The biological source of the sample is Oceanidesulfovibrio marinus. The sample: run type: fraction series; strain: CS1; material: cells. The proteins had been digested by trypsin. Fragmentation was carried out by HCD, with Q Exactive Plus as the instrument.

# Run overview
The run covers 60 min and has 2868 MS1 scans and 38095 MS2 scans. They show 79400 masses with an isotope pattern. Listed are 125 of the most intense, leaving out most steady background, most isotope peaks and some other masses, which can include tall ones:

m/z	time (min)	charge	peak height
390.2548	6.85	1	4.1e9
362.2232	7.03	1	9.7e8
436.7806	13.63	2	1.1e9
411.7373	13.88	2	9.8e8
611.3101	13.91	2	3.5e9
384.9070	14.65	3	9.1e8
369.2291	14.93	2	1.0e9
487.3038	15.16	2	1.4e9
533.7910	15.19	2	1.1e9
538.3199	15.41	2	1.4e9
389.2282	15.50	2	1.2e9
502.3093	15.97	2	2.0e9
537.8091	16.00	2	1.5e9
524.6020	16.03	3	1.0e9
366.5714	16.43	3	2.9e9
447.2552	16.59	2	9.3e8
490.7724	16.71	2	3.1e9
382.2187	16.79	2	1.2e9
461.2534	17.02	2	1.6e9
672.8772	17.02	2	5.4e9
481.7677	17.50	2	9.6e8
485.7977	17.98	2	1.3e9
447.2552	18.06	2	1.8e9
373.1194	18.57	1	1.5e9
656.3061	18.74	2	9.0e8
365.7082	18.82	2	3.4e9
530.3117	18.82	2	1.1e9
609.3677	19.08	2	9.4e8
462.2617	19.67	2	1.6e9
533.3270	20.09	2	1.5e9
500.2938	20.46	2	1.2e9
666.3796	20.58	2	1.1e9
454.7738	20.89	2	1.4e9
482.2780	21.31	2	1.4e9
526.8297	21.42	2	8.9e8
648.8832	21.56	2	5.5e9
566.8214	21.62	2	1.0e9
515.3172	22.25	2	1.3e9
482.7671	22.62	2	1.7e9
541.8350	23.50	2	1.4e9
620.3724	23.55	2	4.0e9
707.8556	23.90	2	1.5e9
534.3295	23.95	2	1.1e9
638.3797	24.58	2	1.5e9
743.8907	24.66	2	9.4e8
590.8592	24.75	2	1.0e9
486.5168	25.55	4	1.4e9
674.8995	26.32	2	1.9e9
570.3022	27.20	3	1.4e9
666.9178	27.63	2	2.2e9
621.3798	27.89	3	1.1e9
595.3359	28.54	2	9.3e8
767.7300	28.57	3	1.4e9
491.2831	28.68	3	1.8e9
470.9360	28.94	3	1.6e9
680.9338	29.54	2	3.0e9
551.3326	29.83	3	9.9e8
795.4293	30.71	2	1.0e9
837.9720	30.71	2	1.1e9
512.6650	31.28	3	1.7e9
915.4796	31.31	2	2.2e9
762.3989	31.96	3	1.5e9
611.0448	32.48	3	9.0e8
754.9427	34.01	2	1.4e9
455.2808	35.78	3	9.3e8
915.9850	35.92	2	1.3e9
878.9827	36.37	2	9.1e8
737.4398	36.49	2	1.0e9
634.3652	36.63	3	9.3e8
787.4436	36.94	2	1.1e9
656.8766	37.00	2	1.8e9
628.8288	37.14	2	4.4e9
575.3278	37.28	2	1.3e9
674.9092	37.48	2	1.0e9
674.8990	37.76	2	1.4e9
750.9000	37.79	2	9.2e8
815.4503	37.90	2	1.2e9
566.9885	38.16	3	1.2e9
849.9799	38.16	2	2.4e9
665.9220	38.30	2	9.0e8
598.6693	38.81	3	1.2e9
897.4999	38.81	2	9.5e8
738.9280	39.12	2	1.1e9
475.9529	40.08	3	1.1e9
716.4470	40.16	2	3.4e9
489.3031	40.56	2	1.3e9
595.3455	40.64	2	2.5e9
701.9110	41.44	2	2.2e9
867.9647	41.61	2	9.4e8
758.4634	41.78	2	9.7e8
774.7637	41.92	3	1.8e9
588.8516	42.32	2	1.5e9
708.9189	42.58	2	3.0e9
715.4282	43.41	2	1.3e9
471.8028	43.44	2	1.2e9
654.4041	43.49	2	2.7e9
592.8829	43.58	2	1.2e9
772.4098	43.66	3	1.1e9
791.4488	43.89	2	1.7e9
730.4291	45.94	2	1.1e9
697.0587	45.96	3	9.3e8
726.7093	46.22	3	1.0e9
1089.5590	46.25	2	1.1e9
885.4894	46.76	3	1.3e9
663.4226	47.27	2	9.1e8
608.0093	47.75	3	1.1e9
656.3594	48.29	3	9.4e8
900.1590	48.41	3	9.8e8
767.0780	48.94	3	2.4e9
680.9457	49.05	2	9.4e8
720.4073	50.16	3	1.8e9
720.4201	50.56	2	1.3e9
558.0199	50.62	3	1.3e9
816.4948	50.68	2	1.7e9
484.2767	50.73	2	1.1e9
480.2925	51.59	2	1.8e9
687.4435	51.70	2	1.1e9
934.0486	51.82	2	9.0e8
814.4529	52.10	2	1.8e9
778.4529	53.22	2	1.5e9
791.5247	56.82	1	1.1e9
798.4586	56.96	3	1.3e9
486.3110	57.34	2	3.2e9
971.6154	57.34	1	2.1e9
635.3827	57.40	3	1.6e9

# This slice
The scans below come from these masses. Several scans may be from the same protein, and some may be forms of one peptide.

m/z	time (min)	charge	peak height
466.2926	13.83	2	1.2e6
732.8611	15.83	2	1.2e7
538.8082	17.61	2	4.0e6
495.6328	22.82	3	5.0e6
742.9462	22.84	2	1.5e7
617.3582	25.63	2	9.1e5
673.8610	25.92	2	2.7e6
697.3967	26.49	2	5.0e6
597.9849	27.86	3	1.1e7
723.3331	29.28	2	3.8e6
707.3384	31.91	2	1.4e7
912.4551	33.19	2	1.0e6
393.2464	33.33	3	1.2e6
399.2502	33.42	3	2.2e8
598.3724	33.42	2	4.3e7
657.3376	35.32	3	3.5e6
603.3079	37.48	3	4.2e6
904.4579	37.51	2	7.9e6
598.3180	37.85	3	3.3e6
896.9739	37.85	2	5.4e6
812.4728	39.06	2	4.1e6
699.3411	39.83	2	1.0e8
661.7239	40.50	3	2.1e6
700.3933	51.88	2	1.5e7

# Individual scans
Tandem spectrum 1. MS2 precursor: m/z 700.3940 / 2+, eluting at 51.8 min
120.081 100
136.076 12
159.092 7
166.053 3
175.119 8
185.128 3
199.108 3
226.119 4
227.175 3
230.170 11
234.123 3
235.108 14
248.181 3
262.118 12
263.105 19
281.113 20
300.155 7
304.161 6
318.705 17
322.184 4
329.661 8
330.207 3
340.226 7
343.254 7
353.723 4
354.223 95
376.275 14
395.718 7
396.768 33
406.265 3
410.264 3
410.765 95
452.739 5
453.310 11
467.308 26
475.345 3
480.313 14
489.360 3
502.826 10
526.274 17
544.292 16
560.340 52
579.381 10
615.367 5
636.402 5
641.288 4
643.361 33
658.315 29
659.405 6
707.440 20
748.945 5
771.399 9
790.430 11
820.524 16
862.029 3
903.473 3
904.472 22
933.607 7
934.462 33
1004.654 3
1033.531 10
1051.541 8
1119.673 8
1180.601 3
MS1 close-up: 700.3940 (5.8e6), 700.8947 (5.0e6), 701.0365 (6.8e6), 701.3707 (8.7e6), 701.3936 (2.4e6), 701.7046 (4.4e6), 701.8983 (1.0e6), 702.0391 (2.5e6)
Candidate peptides:
  [+229.1629]-IHVGALLADFD - 99%
Annotation:
y(2) 281.11
b(1) 343.25
b(2) 480.31
b(3) 579.38
b(4) 636.40
b(5) 707.44
b(5) 2+ 354.22
b(6) 820.52
b(6) 2+ 410.77
b(7) 933.61
b(7) 2+ 467.31
b(8) 1004.65
b(8) 2+ 502.83
b(9) 1119.67
b(9) 2+ 560.34
y(2)-H2O 263.11
internal AL 185.13
internal LL 227.18
internal LAD 300.16
imm. F 120.08
tag ion 230.17

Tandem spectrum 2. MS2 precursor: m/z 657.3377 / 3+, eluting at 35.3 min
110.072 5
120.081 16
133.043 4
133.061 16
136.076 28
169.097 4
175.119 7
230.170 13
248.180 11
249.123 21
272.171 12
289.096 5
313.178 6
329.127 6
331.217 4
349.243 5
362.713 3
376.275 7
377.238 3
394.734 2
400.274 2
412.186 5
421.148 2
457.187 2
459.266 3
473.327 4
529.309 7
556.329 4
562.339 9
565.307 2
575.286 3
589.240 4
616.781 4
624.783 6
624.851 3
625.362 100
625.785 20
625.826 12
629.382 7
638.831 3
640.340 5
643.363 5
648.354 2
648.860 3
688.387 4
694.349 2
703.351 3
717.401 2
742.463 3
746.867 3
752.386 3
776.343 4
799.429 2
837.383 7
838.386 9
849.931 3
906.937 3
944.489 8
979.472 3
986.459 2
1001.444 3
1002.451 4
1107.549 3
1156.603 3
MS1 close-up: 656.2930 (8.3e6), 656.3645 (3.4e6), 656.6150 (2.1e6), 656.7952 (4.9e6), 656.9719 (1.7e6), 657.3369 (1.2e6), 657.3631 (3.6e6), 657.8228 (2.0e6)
Candidate peptides:
  [+229.1629]-ERGPFPAYEESVFGR - 90%
Annotation:
y(1) 175.12
y(5) 565.31
y(6) 694.35
y(8) 986.46
b(9) 2+ 638.83
b(10) 2+ 703.35
b(11) 2+ 746.87
b(5)-NH3 799.43
a(1) 331.22
imm. F 120.08
imm. Y 136.08
tag ion 230.17

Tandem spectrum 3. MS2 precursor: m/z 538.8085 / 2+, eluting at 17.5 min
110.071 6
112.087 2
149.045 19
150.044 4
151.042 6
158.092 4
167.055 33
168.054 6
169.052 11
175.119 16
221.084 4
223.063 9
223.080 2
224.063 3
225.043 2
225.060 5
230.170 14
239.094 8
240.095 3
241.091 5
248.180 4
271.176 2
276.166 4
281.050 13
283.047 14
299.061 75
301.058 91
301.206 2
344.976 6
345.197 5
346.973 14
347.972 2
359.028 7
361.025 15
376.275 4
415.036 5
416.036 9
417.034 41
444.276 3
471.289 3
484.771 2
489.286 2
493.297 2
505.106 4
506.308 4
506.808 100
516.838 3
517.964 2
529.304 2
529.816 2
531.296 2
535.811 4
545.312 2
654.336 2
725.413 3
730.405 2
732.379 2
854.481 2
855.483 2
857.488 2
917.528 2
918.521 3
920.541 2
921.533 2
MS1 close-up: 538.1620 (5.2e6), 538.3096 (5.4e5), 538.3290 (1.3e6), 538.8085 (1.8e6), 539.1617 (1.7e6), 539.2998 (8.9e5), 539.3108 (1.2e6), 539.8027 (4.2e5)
Candidate peptides:
  [+229.1629]-GANM[+15.9949]GILR - 60%
Annotation:
y(1) 175.12
y(1)-NH3 158.09
y(2)-NH3 271.18
b(6)-CH4SO 725.41
a(3) 444.28
prec-CH4SO 2+ 506.81
imm. R-NH3 112.09
tag ion 230.17

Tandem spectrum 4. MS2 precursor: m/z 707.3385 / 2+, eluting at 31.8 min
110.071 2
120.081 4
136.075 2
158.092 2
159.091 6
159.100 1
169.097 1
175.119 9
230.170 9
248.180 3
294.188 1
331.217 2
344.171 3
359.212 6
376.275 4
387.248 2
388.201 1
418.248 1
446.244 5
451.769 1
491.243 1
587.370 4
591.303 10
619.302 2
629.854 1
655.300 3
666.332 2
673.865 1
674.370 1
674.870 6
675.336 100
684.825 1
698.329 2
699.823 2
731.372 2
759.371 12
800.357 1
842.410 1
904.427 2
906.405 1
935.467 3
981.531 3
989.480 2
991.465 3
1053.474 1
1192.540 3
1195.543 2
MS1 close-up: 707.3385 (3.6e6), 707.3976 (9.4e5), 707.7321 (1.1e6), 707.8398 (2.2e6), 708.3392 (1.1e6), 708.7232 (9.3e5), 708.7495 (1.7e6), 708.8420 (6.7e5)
Candidate peptides:
  [+229.1629]-ESPTDM[+15.9949]FWR - 99%
Annotation:
y(1) 175.12
y(4) 655.30
b(1) 359.21
b(2) 446.24
b(5) 759.37
b(6) 906.41
b(7) 1053.47
y(1)-NH3 158.09
y(2)-NH3 344.17
y(3)-NH3 491.24
y(4)-CH4SO 591.30
y(7)-CH4SO 904.43
y(8)-CH4SO 991.47
b(6)-CH4SO 842.41
b(7)-CH4SO 989.48
a(1) 331.22
a(2) 418.25
a(5) 731.37
prec-CH4SO 2+ 675.34
prec-H2O 2+ 698.33
imm. F 120.08
imm. W 159.09
tag ion 230.17

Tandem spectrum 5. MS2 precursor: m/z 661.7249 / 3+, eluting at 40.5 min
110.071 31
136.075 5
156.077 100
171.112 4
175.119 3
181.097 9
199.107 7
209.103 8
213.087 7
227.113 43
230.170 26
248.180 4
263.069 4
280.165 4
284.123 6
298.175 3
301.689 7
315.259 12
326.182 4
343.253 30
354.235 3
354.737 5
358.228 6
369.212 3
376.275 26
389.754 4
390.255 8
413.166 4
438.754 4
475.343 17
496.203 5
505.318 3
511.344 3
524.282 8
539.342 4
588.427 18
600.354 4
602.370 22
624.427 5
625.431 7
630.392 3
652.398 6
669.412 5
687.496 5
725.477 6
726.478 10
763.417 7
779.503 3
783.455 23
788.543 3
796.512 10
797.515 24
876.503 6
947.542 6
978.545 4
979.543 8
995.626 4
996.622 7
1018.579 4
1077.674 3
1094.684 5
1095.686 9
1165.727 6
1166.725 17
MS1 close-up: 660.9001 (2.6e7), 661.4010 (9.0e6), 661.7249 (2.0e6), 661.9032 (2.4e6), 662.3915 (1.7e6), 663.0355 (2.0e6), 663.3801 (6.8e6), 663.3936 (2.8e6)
Candidate peptides:
  [+229.1629]-QPTLNPN[+0.9840]AETVLVK[+229.1629] - 75%
  [+229.1629]-QPTLNPNAETVLVK[+229.1629] at M+1 - 15%
A deamidated peptide is hard to tell from a heavier isotope of the unmodified one.
Annotation for the first candidate:
y(1) 376.28
y(2) 475.34
y(3) 588.43
y(4) 687.50
y(5) 788.54
b(1) 358.23
b(4) 669.41
b(5) 783.46
tag ion 230.17

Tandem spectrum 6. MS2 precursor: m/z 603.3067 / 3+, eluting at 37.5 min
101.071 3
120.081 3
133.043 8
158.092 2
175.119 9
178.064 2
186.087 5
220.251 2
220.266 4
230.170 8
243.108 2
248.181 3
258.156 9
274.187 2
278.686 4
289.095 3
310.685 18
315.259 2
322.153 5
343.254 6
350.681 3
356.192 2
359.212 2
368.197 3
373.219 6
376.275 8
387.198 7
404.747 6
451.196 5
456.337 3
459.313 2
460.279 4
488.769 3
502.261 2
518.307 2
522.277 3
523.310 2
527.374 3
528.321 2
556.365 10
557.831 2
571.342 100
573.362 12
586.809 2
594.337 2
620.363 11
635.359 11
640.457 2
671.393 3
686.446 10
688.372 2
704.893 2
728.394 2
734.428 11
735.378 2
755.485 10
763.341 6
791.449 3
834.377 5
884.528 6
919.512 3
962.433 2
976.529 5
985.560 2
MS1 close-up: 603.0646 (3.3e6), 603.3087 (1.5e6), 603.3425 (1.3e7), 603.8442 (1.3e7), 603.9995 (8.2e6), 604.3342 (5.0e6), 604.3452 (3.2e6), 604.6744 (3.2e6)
Candidate peptides:
  [+229.1629]-VMLLC[+57.0215]QAC[+57.0215]TEPTR - 99%
Annotation:
y(1) 175.12
y(3) 373.22
y(4) 502.26
y(6) 763.34
y(7) 834.38
y(8) 962.43
b(2) 460.28
b(3) 573.36
b(4) 686.45
y(1)-NH3 158.09
y(2)-H2O 258.16
y(3)-NH3 356.19
imm. Q 101.07
imm. C(cam) 133.04
tag ion 230.17

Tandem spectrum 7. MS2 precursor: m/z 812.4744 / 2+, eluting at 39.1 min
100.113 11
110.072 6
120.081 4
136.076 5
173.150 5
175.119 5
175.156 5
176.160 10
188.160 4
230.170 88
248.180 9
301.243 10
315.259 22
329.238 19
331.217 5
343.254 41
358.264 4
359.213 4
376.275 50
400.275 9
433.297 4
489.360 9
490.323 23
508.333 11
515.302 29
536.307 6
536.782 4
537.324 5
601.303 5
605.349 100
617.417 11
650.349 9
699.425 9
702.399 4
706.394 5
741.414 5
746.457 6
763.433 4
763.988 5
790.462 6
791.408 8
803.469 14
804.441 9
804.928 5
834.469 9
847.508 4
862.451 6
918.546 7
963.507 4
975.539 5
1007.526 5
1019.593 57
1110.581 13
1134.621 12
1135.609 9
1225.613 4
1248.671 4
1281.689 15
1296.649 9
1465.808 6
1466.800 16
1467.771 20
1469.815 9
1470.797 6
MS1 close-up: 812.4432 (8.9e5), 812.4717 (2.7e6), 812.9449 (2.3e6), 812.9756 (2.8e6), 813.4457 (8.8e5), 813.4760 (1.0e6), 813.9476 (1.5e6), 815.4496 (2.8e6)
Candidate peptides:
  [+229.1629]-IFN[+0.9840]TATEQIK[+229.1629] - 99%
Annotation:
y(1) 376.28
y(2) 489.36
y(3) 617.42
y(4) 746.46
y(5) 847.51
y(6) 918.55
y(7) 1019.59
y(8) 1134.62
y(9) 1281.69
b(1) 343.25
b(2) 490.32
b(3) 605.35
b(4) 706.39
b(7) 1007.53
b(9) 1248.67
y(1)-H2O 358.26
a(1) 315.26
prec-H2O 2+ 803.47
imm. F 120.08
tag ion 230.17

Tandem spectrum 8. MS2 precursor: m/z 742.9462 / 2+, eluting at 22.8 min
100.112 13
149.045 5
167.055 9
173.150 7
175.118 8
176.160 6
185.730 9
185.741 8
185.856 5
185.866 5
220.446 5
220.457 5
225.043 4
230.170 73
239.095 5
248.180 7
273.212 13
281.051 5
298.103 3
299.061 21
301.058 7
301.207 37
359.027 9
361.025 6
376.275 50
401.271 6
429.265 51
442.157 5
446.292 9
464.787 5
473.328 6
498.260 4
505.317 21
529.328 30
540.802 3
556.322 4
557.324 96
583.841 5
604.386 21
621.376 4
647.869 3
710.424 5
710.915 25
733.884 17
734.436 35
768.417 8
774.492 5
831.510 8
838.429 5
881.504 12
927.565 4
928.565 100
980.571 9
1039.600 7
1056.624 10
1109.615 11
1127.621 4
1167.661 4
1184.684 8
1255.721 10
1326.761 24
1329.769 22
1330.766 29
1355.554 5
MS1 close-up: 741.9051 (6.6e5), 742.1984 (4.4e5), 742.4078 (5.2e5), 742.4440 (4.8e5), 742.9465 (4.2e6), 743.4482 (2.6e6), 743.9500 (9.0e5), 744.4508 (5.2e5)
Candidate peptides:
  [+229.1629]-AQQPGGIVEK[+229.1629] - 99%
Annotation:
y(1) 376.28
y(2) 505.32
y(3) 604.39
y(5) 774.49
y(6) 831.51
y(7) 928.57
y(7) 2+ 464.79
y(8) 1056.62
y(9) 1184.68
b(1) 301.21
b(2) 429.27
b(3) 557.32
b(6) 768.42
b(7) 881.50
b(8) 980.57
b(9) 1109.62
y(8)-NH3 1039.60
y(9)-NH3 1167.66
y(9)-H2O 2+ 583.84
a(1) 273.21
a(2) 401.27
a(3) 529.33
prec-NH3 2+ 734.44
tag ion 230.17

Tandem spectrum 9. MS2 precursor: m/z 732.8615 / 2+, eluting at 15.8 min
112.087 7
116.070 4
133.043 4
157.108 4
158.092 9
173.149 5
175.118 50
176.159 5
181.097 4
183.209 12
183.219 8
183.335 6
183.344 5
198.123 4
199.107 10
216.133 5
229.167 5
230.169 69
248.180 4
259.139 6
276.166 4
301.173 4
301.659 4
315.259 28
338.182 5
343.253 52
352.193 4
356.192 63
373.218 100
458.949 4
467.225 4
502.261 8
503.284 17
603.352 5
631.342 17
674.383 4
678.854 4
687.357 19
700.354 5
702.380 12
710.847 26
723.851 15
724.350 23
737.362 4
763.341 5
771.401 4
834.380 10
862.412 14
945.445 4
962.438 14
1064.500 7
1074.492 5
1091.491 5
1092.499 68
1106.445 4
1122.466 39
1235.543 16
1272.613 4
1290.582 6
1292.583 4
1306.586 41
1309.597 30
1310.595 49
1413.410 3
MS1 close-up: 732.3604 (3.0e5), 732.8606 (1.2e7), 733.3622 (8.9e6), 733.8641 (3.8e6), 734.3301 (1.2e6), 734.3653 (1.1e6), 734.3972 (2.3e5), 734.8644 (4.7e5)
Relative to scan 6, this peptide measures about 343.19 Da lighter. Shared peaks include scan 6's y(1), y(3), y(4), y(6), y(7) and y(8). Moved by the same mass: that scan's b(4) to 343.25 (b(1) here).
Candidate peptides:
  [+229.1629]-LC[+57.0215]QAC[+57.0215]TEPTR - 99%
Annotation:
y(1) 175.12
y(2) 276.17
y(3) 373.22
y(4) 502.26
y(6) 763.34
y(7) 834.38
y(8) 962.44
y(9) 1122.47
b(1) 343.25
b(2) 503.28
b(3) 631.34
b(4) 702.38
b(5) 862.41
b(7) 1092.50
y(1)-H2O 157.11
y(1)-NH3 158.09
y(2)-NH3 259.14
y(3)-NH3 356.19
b(6)-H2O 945.45
b(7)-H2O 1074.49
a(1) 315.26
a(3) 603.35
a(4) 674.38
a(7) 1064.50
prec-H2O 2+ 723.85
prec-NH3 2+ 724.35
internal PT-H2O 181.10
internal PT 199.11
imm. R-NH3 112.09
imm. C(cam) 133.04
tag ion 230.17

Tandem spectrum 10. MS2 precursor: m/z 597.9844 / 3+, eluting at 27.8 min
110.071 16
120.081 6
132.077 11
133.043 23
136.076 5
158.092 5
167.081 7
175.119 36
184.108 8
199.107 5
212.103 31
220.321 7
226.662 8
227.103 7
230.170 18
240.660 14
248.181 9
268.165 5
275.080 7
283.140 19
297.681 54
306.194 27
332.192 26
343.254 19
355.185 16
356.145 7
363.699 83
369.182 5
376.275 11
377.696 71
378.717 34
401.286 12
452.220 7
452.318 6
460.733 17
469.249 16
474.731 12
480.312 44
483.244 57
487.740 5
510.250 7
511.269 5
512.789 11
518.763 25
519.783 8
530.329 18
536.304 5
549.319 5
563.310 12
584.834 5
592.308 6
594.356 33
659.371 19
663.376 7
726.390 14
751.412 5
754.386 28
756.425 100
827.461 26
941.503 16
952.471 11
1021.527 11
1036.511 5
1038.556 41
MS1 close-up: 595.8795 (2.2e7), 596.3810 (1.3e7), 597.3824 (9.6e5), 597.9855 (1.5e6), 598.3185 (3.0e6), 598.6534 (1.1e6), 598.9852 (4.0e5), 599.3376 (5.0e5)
Candidate peptides:
  [+229.1629]-LHNC[+57.0215]PNAPEELLR - 99%
Annotation:
y(1) 175.12
y(3) 401.29
y(4) 530.33
y(5) 659.37
y(6) 756.43
y(6) 2+ 378.72
y(7) 827.46
y(8) 941.50
y(9) 1038.56
y(9) 2+ 519.78
b(1) 343.25
b(2) 480.31
b(2) 2+ 240.66
b(3) 594.36
b(3) 2+ 297.68
b(4) 754.39
b(4) 2+ 377.70
b(6) 2+ 483.24
b(7) 1036.51
b(7) 2+ 518.76
y(1)-NH3 158.09
y(9)-NH3 1021.53
y(9)-NH3 2+ 511.27
b(4)-NH3 2+ 369.18
b(6)-NH3 2+ 474.73
b(7)-NH3 2+ 510.25
a(2) 452.32
a(4) 726.39
prec-NH3 3+ 592.31
internal PN-CO 184.11
internal PE-CO 199.11
internal PN 212.10
internal PE 227.10
internal NC[+57.0215] 275.08
internal PNA 283.14
internal PEE 356.15
imm. H 110.07
imm. C(cam) 133.04
tag ion 230.17

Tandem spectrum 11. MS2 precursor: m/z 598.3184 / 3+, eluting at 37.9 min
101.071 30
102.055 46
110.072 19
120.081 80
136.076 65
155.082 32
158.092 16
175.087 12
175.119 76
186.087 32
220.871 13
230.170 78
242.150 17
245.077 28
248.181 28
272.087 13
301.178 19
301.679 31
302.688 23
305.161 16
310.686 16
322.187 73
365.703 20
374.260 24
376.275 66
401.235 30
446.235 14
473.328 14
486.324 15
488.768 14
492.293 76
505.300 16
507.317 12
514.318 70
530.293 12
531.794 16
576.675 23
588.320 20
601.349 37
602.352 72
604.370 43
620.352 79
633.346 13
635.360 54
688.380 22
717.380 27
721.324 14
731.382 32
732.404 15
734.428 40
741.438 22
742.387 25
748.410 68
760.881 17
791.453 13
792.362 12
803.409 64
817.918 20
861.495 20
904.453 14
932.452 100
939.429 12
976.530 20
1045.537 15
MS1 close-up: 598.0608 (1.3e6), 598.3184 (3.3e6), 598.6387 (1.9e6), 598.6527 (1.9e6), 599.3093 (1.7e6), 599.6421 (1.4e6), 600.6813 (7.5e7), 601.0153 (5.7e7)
Candidate peptides:
  [+229.1629]-NGISSDELQQGLFR - 99%
Annotation:
y(1) 175.12
y(2) 322.19
y(4) 492.29
y(5) 620.35
y(6) 748.41
y(7) 861.50
b(2) 401.24
b(3) 514.32
b(4) 601.35
b(5) 688.38
b(6) 803.41
b(7) 932.45
b(8) 1045.54
y(1)-NH3 158.09
y(2)-NH3 305.16
y(6)-NH3 731.38
a(3) 486.32
a(7) 904.45
internal QG 186.09
internal LQ 242.15
internal DE 245.08
imm. Q 101.07
imm. E 102.06
imm. F 120.08
tag ion 230.17

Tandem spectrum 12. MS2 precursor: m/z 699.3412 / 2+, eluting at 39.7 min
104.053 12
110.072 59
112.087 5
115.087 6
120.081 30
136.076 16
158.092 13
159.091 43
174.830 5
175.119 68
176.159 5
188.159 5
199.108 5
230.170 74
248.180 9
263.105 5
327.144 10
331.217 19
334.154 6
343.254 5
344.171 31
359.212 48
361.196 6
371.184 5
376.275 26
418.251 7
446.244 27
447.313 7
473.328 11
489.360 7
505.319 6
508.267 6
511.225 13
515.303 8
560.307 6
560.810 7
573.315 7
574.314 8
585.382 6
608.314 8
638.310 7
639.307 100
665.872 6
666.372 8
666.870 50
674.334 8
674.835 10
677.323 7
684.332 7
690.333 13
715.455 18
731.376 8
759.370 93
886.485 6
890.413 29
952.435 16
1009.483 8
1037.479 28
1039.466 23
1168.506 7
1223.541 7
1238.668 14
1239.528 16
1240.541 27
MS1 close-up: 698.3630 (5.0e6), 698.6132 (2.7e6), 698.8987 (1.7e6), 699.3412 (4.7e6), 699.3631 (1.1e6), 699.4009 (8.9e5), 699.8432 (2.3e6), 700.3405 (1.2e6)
Compared with scan 4, this peptide measures about 15.99 Da lighter. Recurring here: that scan's b(1), b(2), b(5) and y(1). Moved by the same mass: scan 4's b(6) to 890.41, b(7) to 1037.48, y(4) to 639.31.
Candidate peptides:
  [+229.1629]-ESPTDMFWR - 99%
Annotation:
y(1) 175.12
y(2) 361.20
y(3) 508.27
y(4) 639.31
y(7) 952.44
y(8) 1039.47
b(1) 359.21
b(2) 446.24
b(5) 759.37
b(6) 890.41
b(7) 1037.48
y(1)-NH3 158.09
y(2)-NH3 344.17
a(1) 331.22
a(2) 418.25
a(3) 515.30
a(5) 731.38
a(7) 1009.48
prec-H2O 2+ 690.33
internal PT 199.11
internal FW 334.15
imm. M 104.05
imm. R-NH3 112.09
imm. F 120.08
imm. W 159.09
tag ion 230.17

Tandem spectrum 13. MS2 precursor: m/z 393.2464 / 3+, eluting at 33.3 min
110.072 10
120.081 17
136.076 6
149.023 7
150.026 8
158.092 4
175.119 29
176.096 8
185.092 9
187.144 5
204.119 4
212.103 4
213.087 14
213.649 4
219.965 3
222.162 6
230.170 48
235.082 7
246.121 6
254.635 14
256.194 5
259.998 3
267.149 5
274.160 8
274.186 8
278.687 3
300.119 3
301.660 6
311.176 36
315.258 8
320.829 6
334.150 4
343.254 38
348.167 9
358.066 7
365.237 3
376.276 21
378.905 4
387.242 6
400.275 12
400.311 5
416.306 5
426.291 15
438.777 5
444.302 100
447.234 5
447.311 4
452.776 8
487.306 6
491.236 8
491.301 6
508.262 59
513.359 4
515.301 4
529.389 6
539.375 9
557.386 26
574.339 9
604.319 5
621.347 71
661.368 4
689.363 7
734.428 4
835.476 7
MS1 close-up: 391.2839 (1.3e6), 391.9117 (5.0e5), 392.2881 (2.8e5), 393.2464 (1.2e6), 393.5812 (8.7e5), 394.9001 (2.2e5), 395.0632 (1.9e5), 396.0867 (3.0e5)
Candidate peptides:
  [+229.1629]-ITILD[-18.0106]HVR - 90%
Annotation:
y(1) 175.12
y(2) 274.19
y(4) 508.26
y(4) 2+ 254.64
y(5) 621.35
y(5) 2+ 311.18
y(6) 734.43
y(7) 835.48
b(1) 343.25
b(2) 444.30
b(3) 557.39
b(6) 2+ 452.78
y(1)-NH3 158.09
y(4)-NH3 491.24
y(4)-NH3 2+ 246.12
y(5)-NH3 604.32
b(2)-H2O 426.29
b(3)-H2O 539.38
a(1) 315.26
a(2) 416.31
a(3) 529.39
prec-H2O 3+ 387.24
internal D[-18.0106]H 235.08
internal D[-18.0106]HV 334.15
internal LD[-18.0106]H 348.17
internal LD[-18.0106]HV 447.23
imm. H 110.07
tag ion 230.17

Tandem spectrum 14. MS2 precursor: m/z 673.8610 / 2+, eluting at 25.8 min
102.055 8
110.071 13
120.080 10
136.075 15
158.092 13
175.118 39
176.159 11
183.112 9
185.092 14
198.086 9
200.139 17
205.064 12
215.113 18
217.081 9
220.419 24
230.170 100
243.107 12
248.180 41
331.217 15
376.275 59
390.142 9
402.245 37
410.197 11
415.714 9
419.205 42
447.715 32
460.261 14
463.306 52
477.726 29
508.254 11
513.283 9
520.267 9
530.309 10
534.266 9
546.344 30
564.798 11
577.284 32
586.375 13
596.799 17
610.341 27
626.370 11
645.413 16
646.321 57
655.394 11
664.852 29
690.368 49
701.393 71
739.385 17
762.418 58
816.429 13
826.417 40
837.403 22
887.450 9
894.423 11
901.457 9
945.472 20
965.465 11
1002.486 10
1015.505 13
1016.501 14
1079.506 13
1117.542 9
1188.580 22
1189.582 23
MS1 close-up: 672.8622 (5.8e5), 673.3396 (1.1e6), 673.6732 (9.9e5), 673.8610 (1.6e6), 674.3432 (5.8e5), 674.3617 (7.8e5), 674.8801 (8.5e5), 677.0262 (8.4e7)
Candidate peptides:
  [+229.1629]-TEADGLEGLGR - 99%
Annotation:
y(1) 175.12
y(4) 402.25
y(7) 701.39
y(9) 887.45
y(10) 1016.50
b(1) 331.22
b(2) 460.26
b(4) 646.32
b(6) 816.43
b(7) 945.47
b(8) 1002.49
y(1)-NH3 158.09
y(2)-NH3 215.11
y(6)-H2O 626.37
b(3)-H2O 513.28
prec-H2O 2+ 664.85
imm. E 102.06
tag ion 230.17

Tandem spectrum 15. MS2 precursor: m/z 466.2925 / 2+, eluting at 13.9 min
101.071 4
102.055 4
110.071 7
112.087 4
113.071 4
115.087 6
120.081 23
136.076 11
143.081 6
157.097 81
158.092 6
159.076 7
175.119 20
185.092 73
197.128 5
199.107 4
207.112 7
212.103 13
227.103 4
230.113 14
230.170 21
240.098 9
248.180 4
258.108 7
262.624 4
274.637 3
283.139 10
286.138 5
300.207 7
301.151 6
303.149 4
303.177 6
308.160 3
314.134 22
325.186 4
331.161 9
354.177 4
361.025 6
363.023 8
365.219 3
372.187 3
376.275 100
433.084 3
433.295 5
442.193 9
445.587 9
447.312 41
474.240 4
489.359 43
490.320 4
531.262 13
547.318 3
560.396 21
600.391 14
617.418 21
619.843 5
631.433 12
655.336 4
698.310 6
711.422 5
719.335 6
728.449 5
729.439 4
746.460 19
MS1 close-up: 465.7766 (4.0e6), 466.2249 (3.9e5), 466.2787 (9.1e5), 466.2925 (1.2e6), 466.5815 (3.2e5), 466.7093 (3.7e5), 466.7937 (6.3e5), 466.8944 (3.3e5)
Candidate peptides:
  AASAALAK[+229.1629] - 99%
Annotation:
y(1) 376.28
y(2) 447.31
y(3) 560.40
y(4) 631.43
b(2) 143.08
b(3) 230.11
b(4) 301.15
b(5) 372.19
b(3)-H2O 212.10
b(4)-H2O 283.14
b(5)-H2O 354.18
a(2) 115.09
tag ion 230.17

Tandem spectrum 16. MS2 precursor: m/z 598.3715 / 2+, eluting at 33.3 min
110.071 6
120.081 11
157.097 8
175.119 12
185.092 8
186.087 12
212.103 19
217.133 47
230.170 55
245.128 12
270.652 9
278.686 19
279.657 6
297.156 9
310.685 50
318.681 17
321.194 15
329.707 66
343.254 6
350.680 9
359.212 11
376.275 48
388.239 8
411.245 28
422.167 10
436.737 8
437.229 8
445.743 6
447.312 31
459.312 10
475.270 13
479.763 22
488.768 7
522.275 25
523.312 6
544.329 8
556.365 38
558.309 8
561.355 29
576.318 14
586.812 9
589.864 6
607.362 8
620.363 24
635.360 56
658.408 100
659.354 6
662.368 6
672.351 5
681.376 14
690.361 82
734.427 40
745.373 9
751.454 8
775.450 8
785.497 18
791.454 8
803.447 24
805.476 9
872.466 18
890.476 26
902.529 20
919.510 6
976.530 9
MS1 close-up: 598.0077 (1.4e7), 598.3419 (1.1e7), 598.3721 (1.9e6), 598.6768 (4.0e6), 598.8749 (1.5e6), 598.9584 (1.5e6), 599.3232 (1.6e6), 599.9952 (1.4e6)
Candidate peptides:
  [+229.1629]-ITILDHVR - 85%
Annotation:
y(1) 175.12
y(3) 411.25
b(1) 343.25
b(5) 785.50
y(6)-H2O 734.43
prec-NH3 2+ 589.86
imm. H 110.07
tag ion 230.17

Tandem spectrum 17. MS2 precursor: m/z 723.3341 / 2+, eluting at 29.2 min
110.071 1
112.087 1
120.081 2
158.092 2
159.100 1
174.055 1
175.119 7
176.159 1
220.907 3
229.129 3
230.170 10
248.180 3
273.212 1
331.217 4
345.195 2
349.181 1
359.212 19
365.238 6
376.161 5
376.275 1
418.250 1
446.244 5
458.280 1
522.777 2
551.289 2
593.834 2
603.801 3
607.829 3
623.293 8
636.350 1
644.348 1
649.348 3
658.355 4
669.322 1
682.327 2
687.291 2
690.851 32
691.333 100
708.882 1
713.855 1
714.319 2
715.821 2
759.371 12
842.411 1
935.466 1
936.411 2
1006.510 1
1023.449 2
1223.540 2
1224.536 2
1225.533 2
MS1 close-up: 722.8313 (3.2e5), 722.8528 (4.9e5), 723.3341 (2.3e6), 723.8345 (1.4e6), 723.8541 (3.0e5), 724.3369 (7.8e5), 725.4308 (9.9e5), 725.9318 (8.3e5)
Relative to scan 4, the neutral mass is about 31.99 Da heavier. Shared peaks include that scan's b(1), b(2), b(5) and y(1). Shifted by that mass: that scan's y(4) to 687.29.
Candidate peptides:
  [+229.1629]-ESPTDM[+15.9949]FW[+31.9898]R - 90%
Annotation:
y(1) 175.12
y(4) 687.29
b(1) 359.21
b(2) 446.24
b(4) 644.35
b(5) 759.37
y(1)-NH3 158.09
y(2)-NH3 376.16
y(4)-CH4SO 623.29
y(8)-CH4SO 1023.45
b(6)-CH4SO 842.41
a(1) 331.22
a(2) 418.25
prec-CH4SO 2+ 691.33
prec-H2O 2+ 714.32
imm. R-NH3 112.09
imm. F 120.08
tag ion 230.17

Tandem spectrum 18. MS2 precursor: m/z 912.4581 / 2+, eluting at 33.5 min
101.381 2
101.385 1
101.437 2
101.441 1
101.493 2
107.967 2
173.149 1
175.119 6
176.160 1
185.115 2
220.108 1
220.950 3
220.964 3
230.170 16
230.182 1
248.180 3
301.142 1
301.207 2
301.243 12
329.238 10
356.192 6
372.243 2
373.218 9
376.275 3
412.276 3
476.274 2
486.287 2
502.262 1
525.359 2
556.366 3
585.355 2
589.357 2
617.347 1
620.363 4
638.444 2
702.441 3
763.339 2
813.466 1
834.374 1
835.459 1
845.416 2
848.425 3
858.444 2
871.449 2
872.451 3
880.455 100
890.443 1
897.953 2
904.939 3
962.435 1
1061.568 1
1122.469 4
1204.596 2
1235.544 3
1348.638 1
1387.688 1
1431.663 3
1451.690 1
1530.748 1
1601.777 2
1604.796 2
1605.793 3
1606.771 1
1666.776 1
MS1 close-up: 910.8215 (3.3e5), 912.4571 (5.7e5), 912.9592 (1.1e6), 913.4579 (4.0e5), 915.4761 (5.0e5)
Relative to scan 6, the neutral mass is about 16.00 Da heavier. The peaks in common include scan 6's y(1), y(3), y(4), y(6), y(7) and y(8). Moved by the same mass: that scan's b(2) to 476.27, b(3) to 589.36, b(4) to 702.44.
Candidate peptides:
  [+229.1629]-VM[+15.9949]LLC[+57.0215]QAC[+57.0215]TEPTR - 99%
Annotation:
y(1) 175.12
y(3) 373.22
y(4) 502.26
y(6) 763.34
y(7) 834.37
y(8) 962.44
y(9) 1122.47
y(10) 1235.54
y(11) 1348.64
b(1) 329.24
b(2) 476.27
b(3) 589.36
b(4) 702.44
b(7) 1061.57
b(10) 1451.69
y(3)-NH3 356.19
y(12)-CH4SO 1431.66
b(2)-CH4SO 412.28
b(3)-CH4SO 525.36
b(4)-CH4SO 638.44
b(10)-CH4SO 1387.69
a(1) 301.24
prec-CH4SO 2+ 880.46
tag ion 230.17

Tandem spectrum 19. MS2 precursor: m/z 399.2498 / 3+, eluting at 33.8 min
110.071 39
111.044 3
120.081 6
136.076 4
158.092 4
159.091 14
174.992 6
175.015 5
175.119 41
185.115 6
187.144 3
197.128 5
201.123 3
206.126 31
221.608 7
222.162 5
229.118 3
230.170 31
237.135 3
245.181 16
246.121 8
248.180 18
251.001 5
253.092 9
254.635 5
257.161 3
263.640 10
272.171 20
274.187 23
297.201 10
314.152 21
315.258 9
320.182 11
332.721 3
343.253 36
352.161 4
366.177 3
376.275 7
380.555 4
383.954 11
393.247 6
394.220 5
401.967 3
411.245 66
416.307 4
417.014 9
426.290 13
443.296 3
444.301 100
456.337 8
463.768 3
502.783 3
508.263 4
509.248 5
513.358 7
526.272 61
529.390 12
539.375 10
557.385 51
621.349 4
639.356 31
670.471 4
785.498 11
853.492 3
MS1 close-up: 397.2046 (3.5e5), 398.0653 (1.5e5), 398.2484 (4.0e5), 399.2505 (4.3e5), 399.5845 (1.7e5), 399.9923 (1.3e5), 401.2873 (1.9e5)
Same neutral mass as scan 16, in a different charge state. Shared peaks include that scan's b(1), b(5), y(1) and y(3).
Candidate peptides:
  [+229.1629]-ITILDHVR - 99%
Annotation:
y(1) 175.12
y(2) 274.19
y(3) 411.25
y(3) 2+ 206.13
y(4) 526.27
y(4) 2+ 263.64
y(5) 639.36
y(5) 2+ 320.18
y(7) 853.49
b(1) 343.25
b(2) 444.30
b(3) 557.39
b(4) 670.47
b(5) 785.50
y(1)-NH3 158.09
y(2)-NH3 257.16
y(3)-NH3 394.22
y(4)-H2O 508.26
y(4)-NH3 509.25
y(4)-H2O 2+ 254.64
y(5)-H2O 621.35
b(2)-H2O 426.29
b(3)-H2O 539.38
a(1) 315.26
a(2) 416.31
a(3) 529.39
prec-H2O 3+ 393.25
internal LD-CO 201.12
internal LD 229.12
internal HV 237.14
internal DH 253.09
internal DHV 352.16
internal LDH 366.18
imm. H 110.07
tag ion 230.17

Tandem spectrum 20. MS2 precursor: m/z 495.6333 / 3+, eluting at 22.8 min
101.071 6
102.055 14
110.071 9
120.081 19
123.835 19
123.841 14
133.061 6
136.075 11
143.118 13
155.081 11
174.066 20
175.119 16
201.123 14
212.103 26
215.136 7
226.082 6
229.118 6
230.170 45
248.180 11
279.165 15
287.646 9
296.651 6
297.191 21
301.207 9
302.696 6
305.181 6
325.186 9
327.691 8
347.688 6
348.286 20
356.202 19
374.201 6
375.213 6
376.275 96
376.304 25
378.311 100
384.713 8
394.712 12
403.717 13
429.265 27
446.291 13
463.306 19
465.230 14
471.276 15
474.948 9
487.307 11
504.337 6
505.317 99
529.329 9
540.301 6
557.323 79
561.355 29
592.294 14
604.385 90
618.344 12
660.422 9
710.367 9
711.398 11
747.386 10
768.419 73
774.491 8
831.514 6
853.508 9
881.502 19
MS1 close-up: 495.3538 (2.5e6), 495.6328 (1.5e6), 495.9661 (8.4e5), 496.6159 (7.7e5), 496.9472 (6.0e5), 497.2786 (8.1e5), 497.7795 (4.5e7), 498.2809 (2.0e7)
The same neutral mass as scan 8, at another charge and at about the same time. Recurring here: that scan's b(3), b(6), b(7), y(1), y(2), y(3), y(5) and y(6).
Candidate peptides:
  [+229.1629]-AQQPGGIVEK[+229.1629] - 99%
Annotation:
y(1) 376.28
y(2) 505.32
y(3) 604.39
y(3) 2+ 302.70
y(5) 774.49
y(6) 831.51
b(1) 301.21
b(2) 429.27
b(3) 557.32
b(5) 711.40
b(6) 768.42
b(7) 881.50
y(2)-H2O 487.31
b(3)-NH3 540.30
a(3) 529.33
a(7) 853.51
internal PG 155.08
internal VE-CO 201.12
internal PGG 212.10
internal VE 229.12
internal PGGI 325.19
imm. Q 101.07
imm. E 102.06
tag ion 230.17

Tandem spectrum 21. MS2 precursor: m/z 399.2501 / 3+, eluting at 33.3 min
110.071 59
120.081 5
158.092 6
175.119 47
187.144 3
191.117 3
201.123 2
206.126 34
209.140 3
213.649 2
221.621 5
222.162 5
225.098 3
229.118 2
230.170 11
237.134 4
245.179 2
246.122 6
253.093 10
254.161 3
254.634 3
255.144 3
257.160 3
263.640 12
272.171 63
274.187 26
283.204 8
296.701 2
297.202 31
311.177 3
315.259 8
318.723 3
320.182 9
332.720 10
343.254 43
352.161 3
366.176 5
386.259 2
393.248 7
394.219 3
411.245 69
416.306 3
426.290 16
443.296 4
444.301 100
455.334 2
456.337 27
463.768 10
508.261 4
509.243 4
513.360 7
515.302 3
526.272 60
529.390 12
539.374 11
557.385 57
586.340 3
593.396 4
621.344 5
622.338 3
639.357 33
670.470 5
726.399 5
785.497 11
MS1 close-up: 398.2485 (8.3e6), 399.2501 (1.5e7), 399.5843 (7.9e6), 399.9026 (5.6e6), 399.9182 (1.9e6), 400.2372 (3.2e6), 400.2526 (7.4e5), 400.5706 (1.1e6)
The same neutral mass as scan 16, at another charge and at about the same time. Recurring here: scan 16's b(1), b(5), y(1) and y(3).
Candidate peptides:
  [+229.1629]-ITILDHVR - 99%
Annotation:
y(1) 175.12
y(2) 274.19
y(3) 411.25
y(3) 2+ 206.13
y(4) 526.27
y(4) 2+ 263.64
y(5) 639.36
y(5) 2+ 320.18
b(1) 343.25
b(2) 444.30
b(3) 557.39
b(4) 670.47
b(5) 785.50
y(1)-NH3 158.09
y(2)-NH3 257.16
y(3)-NH3 394.22
y(4)-H2O 508.26
y(4)-NH3 509.24
y(4)-H2O 2+ 254.63
y(5)-H2O 621.34
y(5)-H2O 2+ 311.18
b(2)-H2O 426.29
b(3)-H2O 539.37
a(1) 315.26
a(2) 416.31
a(3) 529.39
prec-H2O 3+ 393.25
internal LD-CO 201.12
internal HV-CO 209.14
internal DH-CO 225.10
internal LD 229.12
internal HV 237.13
internal DH 253.09
internal DHV 352.16
internal LDH 366.18
imm. H 110.07
tag ion 230.17

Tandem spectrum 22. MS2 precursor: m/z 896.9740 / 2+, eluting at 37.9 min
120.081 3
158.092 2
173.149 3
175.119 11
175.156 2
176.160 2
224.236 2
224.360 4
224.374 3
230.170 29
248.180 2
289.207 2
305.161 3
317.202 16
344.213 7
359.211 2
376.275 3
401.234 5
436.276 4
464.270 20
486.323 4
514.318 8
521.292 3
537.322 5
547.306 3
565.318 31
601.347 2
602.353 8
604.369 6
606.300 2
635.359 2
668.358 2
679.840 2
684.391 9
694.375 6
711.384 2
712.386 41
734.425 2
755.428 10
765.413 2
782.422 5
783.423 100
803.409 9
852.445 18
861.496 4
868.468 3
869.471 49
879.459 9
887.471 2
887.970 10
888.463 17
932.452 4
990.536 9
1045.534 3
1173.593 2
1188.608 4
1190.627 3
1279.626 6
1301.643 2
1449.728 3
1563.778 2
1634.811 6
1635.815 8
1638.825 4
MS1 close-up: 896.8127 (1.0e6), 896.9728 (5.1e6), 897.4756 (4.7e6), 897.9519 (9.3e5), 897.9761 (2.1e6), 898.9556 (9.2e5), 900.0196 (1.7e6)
Same neutral mass as scan 11, in a different charge state and at about the same time. Recurring here: scan 11's b(2), b(3), b(4), b(6), b(7), b(8), y(1) and y(7).
Candidate peptides:
  [+229.1629]-NGISSDELQQGLFR - 99%
Annotation:
y(1) 175.12
y(7) 861.50
y(8) 990.54
y(11) 1279.63
y(13) 1449.73
b(1) 344.21
b(2) 401.23
b(3) 514.32
b(4) 601.35
b(6) 803.41
b(7) 932.45
b(8) 1045.53
b(9) 1173.59
b(10) 1301.64
y(1)-NH3 158.09
y(2)-NH3 305.16
a(3) 486.32
prec-H2O 2+ 887.97
prec-NH3 2+ 888.46
imm. F 120.08
tag ion 230.17

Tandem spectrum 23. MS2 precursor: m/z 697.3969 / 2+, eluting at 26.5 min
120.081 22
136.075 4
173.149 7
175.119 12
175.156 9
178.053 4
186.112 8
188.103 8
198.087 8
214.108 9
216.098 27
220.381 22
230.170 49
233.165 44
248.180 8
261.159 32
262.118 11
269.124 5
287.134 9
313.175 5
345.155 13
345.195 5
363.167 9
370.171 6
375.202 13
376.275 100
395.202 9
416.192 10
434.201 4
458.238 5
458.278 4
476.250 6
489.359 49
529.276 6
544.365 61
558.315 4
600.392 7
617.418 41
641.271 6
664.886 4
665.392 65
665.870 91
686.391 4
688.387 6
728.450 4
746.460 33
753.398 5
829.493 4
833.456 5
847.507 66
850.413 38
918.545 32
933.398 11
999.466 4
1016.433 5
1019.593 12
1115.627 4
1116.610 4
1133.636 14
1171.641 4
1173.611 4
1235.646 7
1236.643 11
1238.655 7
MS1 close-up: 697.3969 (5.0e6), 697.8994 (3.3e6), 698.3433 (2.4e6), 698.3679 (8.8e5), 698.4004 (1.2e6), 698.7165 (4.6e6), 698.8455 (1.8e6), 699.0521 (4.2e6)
Relative to scan 7, the neutral mass is about 230.15 Da lighter. Shared peaks include that scan's y(1), y(2), y(3), y(4), y(5), y(6) and y(7). Shifted by that mass: that scan's b(3) to 375.20, b(4) to 476.25.
Candidate peptides:
  IFNTATEQIK[+229.1629] - 99%
Annotation:
y(1) 376.28
y(2) 489.36
y(3) 617.42
y(4) 746.46
y(5) 847.51
y(6) 918.55
y(7) 1019.59
y(8) 1133.64
b(2) 261.16
b(3) 375.20
b(4) 476.25
y(3)-NH3 600.39
y(4)-H2O 728.45
y(5)-H2O 829.49
y(8)-H2O 1115.63
y(8)-NH3 1116.61
y(8)-H2O 2+ 558.32
b(4)-H2O 458.24
b(5)-H2O 529.28
a(2) 233.17
prec-H2O 2+ 688.39
internal NT-CO 188.10
internal NT-H2O 198.09
internal NT 216.10
internal FN 262.12
internal NTA-H2O 269.12
internal NTA 287.13
internal FNT-H2O 345.16
internal FNT 363.17
internal FNTA 434.20
imm. F 120.08
tag ion 230.17

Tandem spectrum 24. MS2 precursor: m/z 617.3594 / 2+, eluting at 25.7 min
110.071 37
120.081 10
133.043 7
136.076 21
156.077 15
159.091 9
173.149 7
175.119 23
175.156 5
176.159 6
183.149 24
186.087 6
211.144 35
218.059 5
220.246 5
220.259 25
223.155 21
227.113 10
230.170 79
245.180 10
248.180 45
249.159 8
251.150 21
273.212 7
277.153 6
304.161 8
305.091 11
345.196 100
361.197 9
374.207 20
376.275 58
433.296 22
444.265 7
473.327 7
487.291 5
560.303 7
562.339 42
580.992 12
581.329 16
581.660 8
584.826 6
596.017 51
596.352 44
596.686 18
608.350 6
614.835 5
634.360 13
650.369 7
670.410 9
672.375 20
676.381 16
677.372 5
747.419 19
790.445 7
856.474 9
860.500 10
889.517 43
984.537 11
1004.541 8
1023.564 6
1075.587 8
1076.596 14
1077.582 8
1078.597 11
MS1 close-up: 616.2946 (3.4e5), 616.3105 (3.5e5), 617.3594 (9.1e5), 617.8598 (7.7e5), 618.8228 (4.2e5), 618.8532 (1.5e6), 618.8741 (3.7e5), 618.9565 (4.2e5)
Candidate peptides:
  [+229.1629]-N[+0.9840]VLDGEK[+229.1629] - 98%
Annotation:
y(1) 376.28
y(3) 562.34
y(5) 790.45
y(6) 889.52
b(1) 345.20
b(2) 444.27
b(4) 672.38
prec-H2O 2+ 608.35
tag ion 230.17

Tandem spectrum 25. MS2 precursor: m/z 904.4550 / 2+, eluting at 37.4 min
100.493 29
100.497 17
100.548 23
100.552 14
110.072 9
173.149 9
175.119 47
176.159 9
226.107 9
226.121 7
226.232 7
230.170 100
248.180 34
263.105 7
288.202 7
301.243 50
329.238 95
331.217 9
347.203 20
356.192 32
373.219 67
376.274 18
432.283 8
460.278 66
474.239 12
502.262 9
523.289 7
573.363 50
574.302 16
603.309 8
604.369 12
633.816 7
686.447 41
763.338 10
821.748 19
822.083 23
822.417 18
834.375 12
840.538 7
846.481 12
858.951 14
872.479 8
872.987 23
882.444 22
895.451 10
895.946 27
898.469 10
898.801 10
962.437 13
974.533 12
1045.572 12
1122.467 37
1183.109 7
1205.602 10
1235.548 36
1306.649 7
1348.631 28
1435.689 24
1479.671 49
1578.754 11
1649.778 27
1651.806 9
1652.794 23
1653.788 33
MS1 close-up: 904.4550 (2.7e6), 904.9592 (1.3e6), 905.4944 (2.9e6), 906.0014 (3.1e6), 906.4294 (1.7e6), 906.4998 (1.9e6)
The same neutral mass as scan 6, in a different charge state and at about the same time. Shared peaks include scan 6's b(3), b(4), y(1), y(3), y(4), y(6), y(7) and y(8).
Candidate peptides:
  [+229.1629]-VMLLC[+57.0215]QAC[+57.0215]TEPTR - 99%
Annotation:
y(1) 175.12
y(3) 373.22
y(4) 502.26
y(5) 603.31
y(6) 763.34
y(7) 834.38
y(8) 962.44
y(9) 1122.47
y(10) 1235.55
y(11) 1348.63
y(12) 1479.67
b(1) 329.24
b(2) 460.28
b(3) 573.36
b(4) 686.45
b(5) 846.48
b(6) 974.53
b(7) 1045.57
b(8) 1205.60
b(9) 1306.65
b(10) 1435.69
y(3)-NH3 356.19
a(1) 301.24
a(2) 432.28
prec-H2O 2+ 895.45
prec-NH3 2+ 895.95
tag ion 230.17

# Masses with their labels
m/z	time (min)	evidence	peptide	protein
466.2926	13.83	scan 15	AASAALAK[+229.1629]	Vitamin B12-dependent ribonucleotide reductase (A0ABX6NL09)
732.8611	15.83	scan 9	[+229.1629]-LC[+57.0215]QAC[+57.0215]TEPTR	rplX
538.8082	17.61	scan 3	[+229.1629]-GANM[+15.9949]GILR (uncertain)	Vitamin B12-dependent ribonucleotide reductase (A0ABX6NL09), if the peptide is right
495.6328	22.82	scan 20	[+229.1629]-AQQPGGIVEK[+229.1629]	rplX
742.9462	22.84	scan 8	[+229.1629]-AQQPGGIVEK[+229.1629]	rplX
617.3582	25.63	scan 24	[+229.1629]-N[+0.9840]VLDGEK[+229.1629]	Vitamin B12-dependent ribonucleotide reductase (A0ABX6NL09)
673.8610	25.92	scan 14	[+229.1629]-TEADGLEGLGR	HD domain-containing protein (A0A6P1ZL83)
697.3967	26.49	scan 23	IFNTATEQIK[+229.1629]	Vitamin B12-dependent ribonucleotide reductase (A0ABX6NL09)
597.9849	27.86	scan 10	[+229.1629]-LHNC[+57.0215]PNAPEELLR	Vitamin B12-dependent ribonucleotide reductase (A0ABX6NL09)
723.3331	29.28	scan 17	[+229.1629]-ESPTDM[+15.9949]FW[+31.9898]R	Vitamin B12-dependent ribonucleotide reductase (A0ABX6NL09)
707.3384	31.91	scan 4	[+229.1629]-ESPTDM[+15.9949]FWR	Vitamin B12-dependent ribonucleotide reductase (A0ABX6NL09)
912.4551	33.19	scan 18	[+229.1629]-VM[+15.9949]LLC[+57.0215]QAC[+57.0215]TEPTR	rplX
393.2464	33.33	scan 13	[+229.1629]-ITILD[-18.0106]HVR	Vitamin B12-dependent ribonucleotide reductase (A0ABX6NL09)
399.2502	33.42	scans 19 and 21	[+229.1629]-ITILDHVR	Vitamin B12-dependent ribonucleotide reductase (A0ABX6NL09)
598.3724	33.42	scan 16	[+229.1629]-ITILDHVR	Vitamin B12-dependent ribonucleotide reductase (A0ABX6NL09)
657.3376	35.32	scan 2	[+229.1629]-ERGPFPAYEESVFGR	Vitamin B12-dependent ribonucleotide reductase (A0ABX6NL09)
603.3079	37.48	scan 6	[+229.1629]-VMLLC[+57.0215]QAC[+57.0215]TEPTR	rplX
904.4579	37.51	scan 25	[+229.1629]-VMLLC[+57.0215]QAC[+57.0215]TEPTR	rplX
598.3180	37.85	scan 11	[+229.1629]-NGISSDELQQGLFR	HD domain-containing protein (A0A6P1ZL83)
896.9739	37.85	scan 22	[+229.1629]-NGISSDELQQGLFR	HD domain-containing protein (A0A6P1ZL83)
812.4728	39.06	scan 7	[+229.1629]-IFN[+0.9840]TATEQIK[+229.1629]	Vitamin B12-dependent ribonucleotide reductase (A0ABX6NL09)
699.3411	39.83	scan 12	[+229.1629]-ESPTDMFWR	Vitamin B12-dependent ribonucleotide reductase (A0ABX6NL09)
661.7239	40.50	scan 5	[+229.1629]-QPTLNPN[+0.9840]AETVLVK[+229.1629] (uncertain)	Vitamin B12-dependent ribonucleotide reductase (A0ABX6NL09)
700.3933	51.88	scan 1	[+229.1629]-IHVGALLADFD	HD domain-containing protein (A0A6P1ZL83)

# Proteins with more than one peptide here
- Scans 1, 11, 14 and 22: 3 peptides of HD domain-containing protein (DQK91_01920, A0A6P1ZL83). These scans cover residues 131-141, 380-393 and 408-418 of its 418 residues.
- Scans 2, 4, 5, 7, 10, 12, 13, 15, 16, 17, 19, 21, 23 and 24: 8 peptides of Vitamin B12-dependent ribonucleotide reductase (E8L03_14410, A0ABX6NL09). These scans cover residues 12-25, 38-46, 160-169, 396-418, 459-465, 488-495 and 500-512 of its 753 residues. Scan 3 may belong here too.
- Scans 6, 8, 9, 18, 20 and 25: 3 peptides of Large ribosomal subunit protein uL24 (rplX, A0A6P1ZGQ6). These scans cover residues 54-63 and 72-84 of its 107 residues.